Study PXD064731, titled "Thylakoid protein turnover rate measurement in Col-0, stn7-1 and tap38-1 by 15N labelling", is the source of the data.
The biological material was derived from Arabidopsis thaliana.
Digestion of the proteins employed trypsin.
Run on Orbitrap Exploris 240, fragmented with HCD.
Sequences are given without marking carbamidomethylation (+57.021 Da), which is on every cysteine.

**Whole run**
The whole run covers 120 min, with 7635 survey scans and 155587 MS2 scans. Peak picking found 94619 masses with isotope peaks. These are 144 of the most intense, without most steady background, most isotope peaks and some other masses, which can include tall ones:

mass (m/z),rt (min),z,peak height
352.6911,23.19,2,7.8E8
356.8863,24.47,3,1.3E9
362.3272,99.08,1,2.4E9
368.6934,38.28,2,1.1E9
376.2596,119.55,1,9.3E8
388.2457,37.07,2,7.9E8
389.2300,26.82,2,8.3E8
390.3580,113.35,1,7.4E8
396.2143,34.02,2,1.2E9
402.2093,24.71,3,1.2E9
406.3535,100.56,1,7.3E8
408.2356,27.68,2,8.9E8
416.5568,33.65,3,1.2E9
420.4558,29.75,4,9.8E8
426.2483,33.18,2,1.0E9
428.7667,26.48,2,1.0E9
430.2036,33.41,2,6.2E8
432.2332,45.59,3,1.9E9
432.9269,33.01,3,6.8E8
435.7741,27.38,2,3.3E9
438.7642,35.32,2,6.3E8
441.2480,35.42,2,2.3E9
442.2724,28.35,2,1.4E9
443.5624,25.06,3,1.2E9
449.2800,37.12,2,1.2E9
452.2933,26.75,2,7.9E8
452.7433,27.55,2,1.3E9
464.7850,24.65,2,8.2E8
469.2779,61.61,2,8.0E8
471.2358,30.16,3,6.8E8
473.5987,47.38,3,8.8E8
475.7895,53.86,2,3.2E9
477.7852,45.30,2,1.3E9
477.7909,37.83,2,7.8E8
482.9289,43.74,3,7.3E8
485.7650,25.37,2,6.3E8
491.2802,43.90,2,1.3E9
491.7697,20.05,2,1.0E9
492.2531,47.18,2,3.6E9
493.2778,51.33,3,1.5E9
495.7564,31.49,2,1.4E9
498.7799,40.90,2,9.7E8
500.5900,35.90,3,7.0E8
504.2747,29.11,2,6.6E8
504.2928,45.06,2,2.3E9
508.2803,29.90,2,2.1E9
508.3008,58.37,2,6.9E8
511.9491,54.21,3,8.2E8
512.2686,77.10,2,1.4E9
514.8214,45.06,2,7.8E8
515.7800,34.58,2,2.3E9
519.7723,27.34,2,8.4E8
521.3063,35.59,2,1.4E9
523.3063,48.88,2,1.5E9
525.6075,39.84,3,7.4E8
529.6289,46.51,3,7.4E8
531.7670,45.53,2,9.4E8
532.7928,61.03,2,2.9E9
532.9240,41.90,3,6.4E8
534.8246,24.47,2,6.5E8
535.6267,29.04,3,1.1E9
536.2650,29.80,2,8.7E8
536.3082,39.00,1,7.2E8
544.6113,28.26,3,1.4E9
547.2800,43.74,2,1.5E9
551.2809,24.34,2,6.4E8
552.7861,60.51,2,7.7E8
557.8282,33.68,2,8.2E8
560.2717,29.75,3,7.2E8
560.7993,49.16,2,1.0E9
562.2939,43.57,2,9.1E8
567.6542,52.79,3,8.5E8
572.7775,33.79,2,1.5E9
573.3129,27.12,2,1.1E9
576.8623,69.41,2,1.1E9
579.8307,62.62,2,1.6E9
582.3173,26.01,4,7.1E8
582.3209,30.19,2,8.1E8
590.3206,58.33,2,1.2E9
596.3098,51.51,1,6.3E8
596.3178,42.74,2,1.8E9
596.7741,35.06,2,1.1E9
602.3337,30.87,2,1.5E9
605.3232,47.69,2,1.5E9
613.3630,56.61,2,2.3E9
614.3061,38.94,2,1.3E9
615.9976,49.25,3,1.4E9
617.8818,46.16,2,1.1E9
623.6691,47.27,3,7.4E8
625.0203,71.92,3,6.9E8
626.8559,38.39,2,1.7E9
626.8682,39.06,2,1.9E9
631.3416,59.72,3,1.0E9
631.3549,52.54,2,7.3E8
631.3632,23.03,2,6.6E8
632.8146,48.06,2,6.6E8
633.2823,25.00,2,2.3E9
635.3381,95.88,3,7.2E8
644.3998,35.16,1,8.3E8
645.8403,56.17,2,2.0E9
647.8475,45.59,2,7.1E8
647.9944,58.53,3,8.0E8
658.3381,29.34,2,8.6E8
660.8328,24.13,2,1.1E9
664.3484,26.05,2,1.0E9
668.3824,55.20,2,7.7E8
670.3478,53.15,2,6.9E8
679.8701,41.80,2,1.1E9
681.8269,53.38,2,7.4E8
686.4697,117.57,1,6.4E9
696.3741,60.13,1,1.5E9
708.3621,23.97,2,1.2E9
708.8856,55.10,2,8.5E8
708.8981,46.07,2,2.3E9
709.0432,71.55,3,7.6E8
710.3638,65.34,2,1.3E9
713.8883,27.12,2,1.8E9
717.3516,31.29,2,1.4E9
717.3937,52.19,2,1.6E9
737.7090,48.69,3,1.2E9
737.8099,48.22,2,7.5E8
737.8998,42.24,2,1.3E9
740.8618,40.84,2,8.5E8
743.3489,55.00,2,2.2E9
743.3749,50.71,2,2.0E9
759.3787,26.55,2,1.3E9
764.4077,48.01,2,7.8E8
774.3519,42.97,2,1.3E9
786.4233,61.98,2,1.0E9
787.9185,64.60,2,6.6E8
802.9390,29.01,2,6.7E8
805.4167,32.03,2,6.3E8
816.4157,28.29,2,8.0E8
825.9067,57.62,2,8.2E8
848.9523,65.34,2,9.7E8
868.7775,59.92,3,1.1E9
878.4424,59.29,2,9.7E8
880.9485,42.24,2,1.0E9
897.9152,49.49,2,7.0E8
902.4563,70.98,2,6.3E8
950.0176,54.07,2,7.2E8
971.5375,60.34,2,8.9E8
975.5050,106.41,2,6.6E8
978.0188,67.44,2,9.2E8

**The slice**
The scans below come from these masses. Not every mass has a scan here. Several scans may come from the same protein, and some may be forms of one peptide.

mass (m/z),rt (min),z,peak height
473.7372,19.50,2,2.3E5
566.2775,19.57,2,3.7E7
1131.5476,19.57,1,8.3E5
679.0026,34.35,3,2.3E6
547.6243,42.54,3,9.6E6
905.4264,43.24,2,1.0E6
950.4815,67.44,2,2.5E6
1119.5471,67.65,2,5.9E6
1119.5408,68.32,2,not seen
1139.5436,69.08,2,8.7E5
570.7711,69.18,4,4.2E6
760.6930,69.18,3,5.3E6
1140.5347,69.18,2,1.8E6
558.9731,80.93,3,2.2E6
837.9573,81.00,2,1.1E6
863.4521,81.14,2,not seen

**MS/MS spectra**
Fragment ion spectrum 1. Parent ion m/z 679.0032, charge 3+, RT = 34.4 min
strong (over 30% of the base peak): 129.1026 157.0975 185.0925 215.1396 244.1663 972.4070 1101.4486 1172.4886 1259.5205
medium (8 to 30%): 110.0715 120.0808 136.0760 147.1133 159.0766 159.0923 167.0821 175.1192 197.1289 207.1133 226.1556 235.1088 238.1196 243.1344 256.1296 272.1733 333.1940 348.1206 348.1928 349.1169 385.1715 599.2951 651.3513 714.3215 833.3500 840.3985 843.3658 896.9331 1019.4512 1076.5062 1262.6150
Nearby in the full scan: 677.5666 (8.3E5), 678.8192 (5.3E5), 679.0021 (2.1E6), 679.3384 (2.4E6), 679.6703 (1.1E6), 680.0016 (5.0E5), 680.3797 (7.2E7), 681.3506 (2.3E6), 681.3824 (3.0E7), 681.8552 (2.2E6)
Peptide call: EILGTCVSVGCTVDGKDPK [very likely]
From: Large ribosomal subunit protein uL11z (RPL12A, P50883) (or a close relative)
Annotated peaks: 244.1663 y2; 215.1396 a2; 129.1026 y1-H2O; 243.1344 b2; 147.1133 y1; 1076.5062 y10; 1262.6150 y12; 840.3985 y16(2+); 226.1556 y2-H2O; 896.9331 y17(2+)

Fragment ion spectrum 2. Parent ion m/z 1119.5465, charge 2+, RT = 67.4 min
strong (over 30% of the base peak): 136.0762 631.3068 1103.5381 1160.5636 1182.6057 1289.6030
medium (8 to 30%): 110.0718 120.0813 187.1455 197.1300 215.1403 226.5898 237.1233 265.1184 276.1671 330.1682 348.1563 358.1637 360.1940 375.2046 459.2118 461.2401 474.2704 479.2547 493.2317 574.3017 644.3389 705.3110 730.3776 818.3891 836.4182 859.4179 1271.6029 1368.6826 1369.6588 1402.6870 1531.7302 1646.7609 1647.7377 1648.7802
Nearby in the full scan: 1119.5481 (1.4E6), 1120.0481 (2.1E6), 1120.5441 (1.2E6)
Peptide call: LTYTLDEIEGPFEVGSD(-18.01)GSVK [toss-up]; alternatively LTYTLDEIEGPFEVGS(-18.01)DGSVK [long shot]; alternatively LTYTLDEIEGPFEVGSDGS(-18.01)VK [long shot]
From: Oxygen-evolving enhancer protein 1-2, chloroplastic (PSBO2, Q9S841)
Annotated peaks, assuming the first: 1160.5636 y12; 1289.6030 y13; 631.3068 y7; 136.0762 imm. Y; 1103.5381 y11; 730.3776 y8; 1646.7609 y16; 1402.6870 y14; 461.2401 b4-H2O; 360.1940 b3-H2O; 215.1403 b2; 1271.6029 y13-H2O; 265.1184 internal TY; 479.2547 b4; 859.4179 y9; 818.3891 b7-H2O; 187.1455 a2; 1531.7302 y15; 237.1233 internal TY-CO; 197.1300 b2-H2O; 836.4182 b7; 358.1637 internal LDE; 493.2317 internal YTLD; 120.0813 imm. F; 459.2118 internal TLDE; 330.1682 internal TLD

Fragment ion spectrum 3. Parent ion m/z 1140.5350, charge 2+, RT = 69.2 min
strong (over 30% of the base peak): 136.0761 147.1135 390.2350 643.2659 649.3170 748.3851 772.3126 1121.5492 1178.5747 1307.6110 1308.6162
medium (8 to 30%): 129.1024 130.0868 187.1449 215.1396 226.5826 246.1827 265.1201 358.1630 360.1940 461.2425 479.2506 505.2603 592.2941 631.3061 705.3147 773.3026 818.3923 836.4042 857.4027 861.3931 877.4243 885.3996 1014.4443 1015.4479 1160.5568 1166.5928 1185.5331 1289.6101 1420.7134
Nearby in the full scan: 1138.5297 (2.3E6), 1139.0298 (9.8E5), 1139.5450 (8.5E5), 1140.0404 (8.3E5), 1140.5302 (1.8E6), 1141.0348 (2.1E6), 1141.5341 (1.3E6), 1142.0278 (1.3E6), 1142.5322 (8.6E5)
Peptide call: LTYTLDEIEGPFEVGSDGSVK with an aluminium ion in place of three protons (+23.958 Da) (unlocalised) [very likely]
From: Oxygen-evolving enhancer protein 1-2, chloroplastic (PSBO2, Q9S841)
Annotated peaks: 649.3170 y7; 1178.5747 y12; 136.0761 imm. Y; 1308.6162 y13 isotope; 1307.6110 y13; 748.3851 y8; 390.2350 y4; 147.1135 y1; 1121.5492 y11; 129.1024 y1-H2O; 130.0868 y1-NH3; 461.2425 b4-H2O; 1420.7134 y14; 877.4243 y9; 505.2603 y5; 360.1940 b3-H2O; 592.2941 y6; 1289.6101 y13-H2O; 215.1396 b2; 246.1827 y2; 631.3061 y7-H2O; 265.1201 internal TY; 1160.5568 y12-H2O; 479.2506 b4; 187.1449 a2

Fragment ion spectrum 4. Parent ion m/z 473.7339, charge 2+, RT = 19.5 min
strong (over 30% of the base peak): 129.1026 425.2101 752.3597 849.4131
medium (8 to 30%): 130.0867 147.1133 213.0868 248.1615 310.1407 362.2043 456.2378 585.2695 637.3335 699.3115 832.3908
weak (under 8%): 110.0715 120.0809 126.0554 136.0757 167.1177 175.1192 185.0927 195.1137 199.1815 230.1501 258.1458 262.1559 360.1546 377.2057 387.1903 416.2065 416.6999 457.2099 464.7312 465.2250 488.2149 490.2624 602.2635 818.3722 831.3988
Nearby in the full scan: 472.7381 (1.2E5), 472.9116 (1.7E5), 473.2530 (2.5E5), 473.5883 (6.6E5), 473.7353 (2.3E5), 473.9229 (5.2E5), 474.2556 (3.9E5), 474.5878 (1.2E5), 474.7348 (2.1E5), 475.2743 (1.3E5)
Peptide call: PPDFQNTK [near certain]
From: Oxygen-evolving enhancer protein 1-2, chloroplastic (PSBO2, Q9S841)
Annotated peaks: 849.4131 y7; 425.2101 y7(2+); 752.3597 y6; 129.1026 y1-H2O; 637.3335 y5; 147.1133 y1; 130.0867 y1-NH3; 832.3908 y7-NH3; 213.0868 internal PD; 362.2043 y3; 699.3115 b6; 310.1407 b3; 248.1615 y2; 585.2695 b5; 831.3988 y7-H2O; 185.0927 internal PD-CO; 457.2099 b4; 488.2149 internal PDFQ; 490.2624 y4; 465.2250 prec-NH3(2+); 416.2065 y7-H2O(2+); 416.6999 y7-NH3(2+); 120.0809 imm. F; 464.7312 prec-H2O(2+); 360.1546 internal PDF; 167.1177 a2; 195.1137 b2; 230.1501 y2-H2O

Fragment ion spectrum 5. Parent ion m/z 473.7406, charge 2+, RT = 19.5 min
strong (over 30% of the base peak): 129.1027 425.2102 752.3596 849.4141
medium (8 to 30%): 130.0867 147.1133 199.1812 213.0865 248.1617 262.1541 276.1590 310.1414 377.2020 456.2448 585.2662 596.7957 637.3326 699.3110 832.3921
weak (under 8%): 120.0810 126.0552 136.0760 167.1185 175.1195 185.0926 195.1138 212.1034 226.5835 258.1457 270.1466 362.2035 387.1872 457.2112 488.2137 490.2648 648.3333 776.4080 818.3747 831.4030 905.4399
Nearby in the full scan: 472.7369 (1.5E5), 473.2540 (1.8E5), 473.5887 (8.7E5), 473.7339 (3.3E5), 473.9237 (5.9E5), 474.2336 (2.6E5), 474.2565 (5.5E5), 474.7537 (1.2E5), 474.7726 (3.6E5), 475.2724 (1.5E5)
The same precursor as scan 4 and at about the same time. Shared peaks include scan 4's y1, y2, y3, y4, y5, y6, y7 and y7(2+).
Peptide call: PPDFQNTK [near certain]
From: Oxygen-evolving enhancer protein 1-2, chloroplastic (PSBO2, Q9S841)
Annotated peaks: 849.4141 y7; 425.2102 y7(2+); 129.1027 y1-H2O; 752.3596 y6; 147.1133 y1; 637.3326 y5; 130.0867 y1-NH3; 832.3921 y7-NH3; 213.0865 internal PD; 699.3110 b6; 310.1414 b3; 585.2662 b5; 248.1617 y2; 362.2035 y3; 831.4030 y7-H2O; 488.2137 internal PDFQ; 185.0926 internal PD-CO; 457.2112 b4; 120.0810 imm. F; 490.2648 y4; 195.1138 b2; 167.1185 a2

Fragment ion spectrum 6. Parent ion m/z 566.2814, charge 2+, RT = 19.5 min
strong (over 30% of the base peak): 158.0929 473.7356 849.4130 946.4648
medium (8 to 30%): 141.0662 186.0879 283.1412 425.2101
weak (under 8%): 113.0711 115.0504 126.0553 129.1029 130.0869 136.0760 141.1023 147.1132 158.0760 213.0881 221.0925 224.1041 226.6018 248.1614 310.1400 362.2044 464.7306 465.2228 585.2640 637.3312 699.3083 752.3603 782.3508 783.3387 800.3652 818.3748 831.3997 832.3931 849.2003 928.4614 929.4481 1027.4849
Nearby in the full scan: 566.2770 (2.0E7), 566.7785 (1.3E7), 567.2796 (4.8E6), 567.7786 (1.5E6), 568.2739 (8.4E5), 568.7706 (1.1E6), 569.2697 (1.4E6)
Relative to scan 5, the neutral mass is about 185.08 Da heavier. The peaks in common include scan 5's y1, y2, y3, y5, y6, y7 and y7(2+).
Peptide call: NAPPDFQNTK [near certain]
From: Oxygen-evolving enhancer protein 1-2, chloroplastic (PSBO2, Q9S841)
Annotated peaks: 473.7356 y8(2+); 849.4130 y7; 158.0929 a2; 946.4648 y8; 425.2101 y7(2+); 186.0879 b2; 283.1412 b3; 637.3312 y5; 129.1029 y1-H2O; 752.3603 y6; 147.1132 y1; 699.3083 internal PPDFQN; 465.2228 y8-NH3(2+); 464.7306 y8-H2O(2+); 362.2044 y3; 929.4481 y8-NH3; 832.3931 y7-NH3; 248.1614 y2; 928.4614 y8-H2O; 310.1400 internal PPD; 130.0869 y1-NH3; 831.3997 y7-H2O; 213.0881 internal PD

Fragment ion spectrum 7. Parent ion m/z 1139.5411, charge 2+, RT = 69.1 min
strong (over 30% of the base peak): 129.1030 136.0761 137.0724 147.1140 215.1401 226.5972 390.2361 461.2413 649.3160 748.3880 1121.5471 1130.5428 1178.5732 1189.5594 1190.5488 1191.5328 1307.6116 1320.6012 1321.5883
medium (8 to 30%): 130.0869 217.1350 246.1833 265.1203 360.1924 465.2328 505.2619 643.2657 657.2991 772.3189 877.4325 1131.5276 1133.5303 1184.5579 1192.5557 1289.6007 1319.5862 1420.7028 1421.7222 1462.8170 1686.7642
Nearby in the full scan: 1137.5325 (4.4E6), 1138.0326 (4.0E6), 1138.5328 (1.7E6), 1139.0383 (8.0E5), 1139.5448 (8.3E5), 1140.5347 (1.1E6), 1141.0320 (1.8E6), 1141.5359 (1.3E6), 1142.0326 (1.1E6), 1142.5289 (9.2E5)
Against scan 3, the neutral mass is about 1.99 Da lighter. Recurring here: that scan's y5, y7, y8, y9, y11, y12, y13 and y14.
Peptide call: LTYTLDEIEGPFEVGSDGSVK and a sodium ion in place of a proton (+21.982 Da), position not fixed by the fragments [very likely]
From: Oxygen-evolving enhancer protein 1-2, chloroplastic (PSBO2, Q9S841)
Annotated peaks: 1178.5732 y12; 136.0761 imm. Y; 649.3160 y7; 1307.6116 y13; 390.2361 y4; 1121.5471 y11; 748.3880 y8; 147.1140 y1; 129.1030 y1-H2O; 215.1401 b2; 1130.5428 prec-H2O(2+); 461.2413 b4-H2O; 360.1924 b3-H2O; 877.4325 y9; 505.2619 y5; 246.1833 y2; 1289.6007 y13-H2O; 265.1203 internal TY; 130.0869 y1-NH3; 1420.7028 y14; 1686.7642 b15

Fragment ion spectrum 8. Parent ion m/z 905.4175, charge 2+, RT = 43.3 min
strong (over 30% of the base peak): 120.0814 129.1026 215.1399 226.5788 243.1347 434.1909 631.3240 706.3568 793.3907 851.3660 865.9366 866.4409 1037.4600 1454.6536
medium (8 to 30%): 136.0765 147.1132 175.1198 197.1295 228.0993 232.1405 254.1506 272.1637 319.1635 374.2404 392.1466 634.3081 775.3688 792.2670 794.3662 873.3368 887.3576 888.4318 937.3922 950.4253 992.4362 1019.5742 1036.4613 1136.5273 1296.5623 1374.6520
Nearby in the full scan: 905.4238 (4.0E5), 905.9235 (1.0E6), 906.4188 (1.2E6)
Peptide call: EILGTCVSVGCTVDGKD [near certain]
From: Large ribosomal subunit protein uL11z (RPL12A, P50883) (or a close relative)
Annotated peaks: 215.1399 a2; 243.1347 b2; 1037.4600 y10; 851.3660 y8; 1454.6536 y14; 434.1909 y4; 319.1635 y3; 950.4253 y9; 272.1637 internal LGT; 1296.5623 y12; 1136.5273 y11; 775.3688 y15-H2O(2+); 254.1506 internal LGT-H2O; 634.3081 y6

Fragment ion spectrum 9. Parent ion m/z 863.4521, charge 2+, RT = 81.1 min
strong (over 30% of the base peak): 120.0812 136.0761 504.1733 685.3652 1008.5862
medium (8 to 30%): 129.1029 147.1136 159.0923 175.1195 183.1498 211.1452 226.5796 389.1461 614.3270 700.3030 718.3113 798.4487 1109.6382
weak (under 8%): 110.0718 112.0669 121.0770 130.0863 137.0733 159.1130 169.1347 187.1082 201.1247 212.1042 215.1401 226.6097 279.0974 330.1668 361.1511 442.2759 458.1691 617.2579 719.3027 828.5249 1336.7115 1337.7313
Peptide call: (-17.03)-QNYDLTPLIAPNLDR [near certain]
From: Eukaryotic translation initiation factor 3 subunit E (TIF3E1, Q9C5Z3)
Annotated peaks: 1008.5862 y9; 136.0761 imm. Y; 504.1733 b4; 685.3652 y6; 175.1195 y1; 1109.6382 y10; 718.3113 b6; 614.3270 y5; 183.1498 internal PL-CO; 798.4487 y7; 389.1461 b3; 211.1452 internal PL; 212.1042 internal PN; 279.0974 internal YD; 215.1401 internal LT; 361.1511 a3; 330.1668 internal DLT; 617.2579 b5

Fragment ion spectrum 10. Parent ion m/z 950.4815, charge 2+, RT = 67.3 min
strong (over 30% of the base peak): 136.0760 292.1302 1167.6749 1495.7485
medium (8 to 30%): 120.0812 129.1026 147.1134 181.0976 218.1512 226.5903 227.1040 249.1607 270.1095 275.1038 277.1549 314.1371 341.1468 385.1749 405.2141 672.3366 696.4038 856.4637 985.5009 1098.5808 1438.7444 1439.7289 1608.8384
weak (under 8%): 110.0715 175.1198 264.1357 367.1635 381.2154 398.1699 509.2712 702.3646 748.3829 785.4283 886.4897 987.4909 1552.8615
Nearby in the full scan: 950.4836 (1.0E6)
Peptide call: YQIGPDQIEALYQYAK [near certain]
From: Eukaryotic translation initiation factor 3 subunit E (TIF3E1, Q9C5Z3)
Annotated peaks: 292.1302 b2; 136.0760 imm. Y; 1495.7485 y13; 985.5009 y8; 129.1026 y1-H2O; 1438.7444 y12; 856.4637 y7; 672.3366 y5; 277.1549 internal LY; 275.1038 b2-NH3; 147.1134 y1; 1098.5808 y9; 249.1607 internal LY-CO; 1608.8384 y14; 405.2141 b3; 341.1468 internal PDQ; 270.1095 internal GPD; 218.1512 y2; 381.2154 y3; 748.3829 y13(2+); 785.4283 y6; 398.1699 internal GPDQ; 509.2712 y4; 264.1357 a2

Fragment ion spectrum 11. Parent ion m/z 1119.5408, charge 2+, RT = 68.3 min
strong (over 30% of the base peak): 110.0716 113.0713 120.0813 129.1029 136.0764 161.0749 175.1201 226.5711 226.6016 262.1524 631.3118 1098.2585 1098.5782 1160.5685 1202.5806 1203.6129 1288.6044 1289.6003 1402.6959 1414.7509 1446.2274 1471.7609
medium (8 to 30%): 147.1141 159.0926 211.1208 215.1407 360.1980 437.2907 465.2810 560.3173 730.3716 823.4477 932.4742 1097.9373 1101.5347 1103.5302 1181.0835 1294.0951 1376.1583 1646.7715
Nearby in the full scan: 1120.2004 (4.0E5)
Peptide call: LTYTLDEIEGPFEVGSD(-18.01)GSVK [long shot]; alternatively LTYTLDEIEGPFEVGSDGS(-18.01)VK [long shot]; alternatively LTYTLDEIEGPFEVGS(-18.01)DGSVK [long shot]
From: Oxygen-evolving enhancer protein 1-2, chloroplastic (PSBO2, Q9S841), if the peptide is right
Annotated peaks, assuming the first: 1160.5685 y12; 1289.6003 y13; 136.0764 imm. Y; 129.1029 y1-H2O; 120.0813 imm. F; 1402.6959 y14; 631.3118 y7; 1103.5302 y11; 1646.7715 y16; 215.1407 b2; 730.3716 y8; 147.1141 y1; 360.1980 b3-H2O

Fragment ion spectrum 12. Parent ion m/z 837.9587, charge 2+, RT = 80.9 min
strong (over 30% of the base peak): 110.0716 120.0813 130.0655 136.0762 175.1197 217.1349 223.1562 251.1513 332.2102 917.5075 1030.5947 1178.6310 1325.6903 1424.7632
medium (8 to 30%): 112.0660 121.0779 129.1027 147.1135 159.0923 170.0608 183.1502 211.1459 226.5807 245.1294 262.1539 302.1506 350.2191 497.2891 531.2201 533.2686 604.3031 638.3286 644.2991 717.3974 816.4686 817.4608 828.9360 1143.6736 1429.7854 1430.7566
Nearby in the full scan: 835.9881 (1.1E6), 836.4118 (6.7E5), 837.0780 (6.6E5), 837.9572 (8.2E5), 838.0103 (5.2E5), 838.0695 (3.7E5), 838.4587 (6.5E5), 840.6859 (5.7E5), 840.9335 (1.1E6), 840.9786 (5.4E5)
Peptide call: HLVFPIFEFLQER [very likely]
From: Eukaryotic translation initiation factor 3 subunit E (TIF3E1, Q9C5Z3)
Annotated peaks: 251.1513 b2; 110.0716 imm. H; 120.0813 imm. F; 1178.6310 y9; 217.1349 internal FP-CO; 223.1562 a2; 1424.7632 y11; 1325.6903 y10; 332.2102 b3-H2O; 175.1197 y1; 245.1294 internal FP; 350.2191 b3; 497.2891 b4; 183.1502 internal PI-CO; 211.1459 internal PI

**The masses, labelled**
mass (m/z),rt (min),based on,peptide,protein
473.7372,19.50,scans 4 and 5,PPDFQNTK,PSBO2
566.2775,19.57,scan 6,NAPPDFQNTK,PSBO2
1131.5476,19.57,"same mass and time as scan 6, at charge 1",NAPPDFQNTK,PSBO2
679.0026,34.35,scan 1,EILGTCVSVGCTVDGKDPK,RPL12A (or a close relative)
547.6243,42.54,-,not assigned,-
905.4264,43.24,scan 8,EILGTCVSVGCTVDGKD,RPL12A (or a close relative)
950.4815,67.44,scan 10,YQIGPDQIEALYQYAK,TIF3E1
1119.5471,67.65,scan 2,LTYTLDEIEGPFEVGSD(-18.01)GSVK (site uncertain),PSBO2
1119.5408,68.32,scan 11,LTYTLDEIEGPFEVGSD(-18.01)GSVK (only a guess),"PSBO2, if the peptide is right"
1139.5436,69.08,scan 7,"LTYTLDEIEGPFEVGSDGSVK, carrying a sodium ion in place of a proton (+21.982 Da) at an undetermined site",PSBO2
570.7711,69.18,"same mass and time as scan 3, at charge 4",LTYTLDEIEGPFEVGSDGSVK with an aluminium ion in place of three protons (+23.958 Da); the site is not settled,PSBO2
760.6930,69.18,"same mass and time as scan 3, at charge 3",LTYTLDEIEGPFEVGSDGSVK with an aluminium ion in place of three protons (+23.958 Da) (unlocalised),PSBO2
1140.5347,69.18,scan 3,LTYTLDEIEGPFEVGSDGSVK with an aluminium ion in place of three protons (+23.958 Da); the site is not settled,PSBO2
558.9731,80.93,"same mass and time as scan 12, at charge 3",HLVFPIFEFLQER,TIF3E1
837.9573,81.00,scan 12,HLVFPIFEFLQER,TIF3E1
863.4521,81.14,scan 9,(-17.03)-QNYDLTPLIAPNLDR,TIF3E1

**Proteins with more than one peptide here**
- Scans 1 and 8: 2 peptides of Large ribosomal subunit protein uL11z (RPL12A, P50883). These scans cover residues 132-150 of its 166 residues. Each could also come from a close relative.
- Scans 2, 3, 4, 5, 6 and 7: 3 peptides of Oxygen-evolving enhancer protein 1-2, chloroplastic (PSBO2, Q9S841). These scans cover residues 152-161 and 166-186 of its 331 residues. Scan 11 may belong here too.
- Scans 9, 10 and 12: 3 peptides of Eukaryotic translation initiation factor 3 subunit E (TIF3E1, Q9C5Z3). These scans cover residues 6-33 and 124-139 of its 441 residues.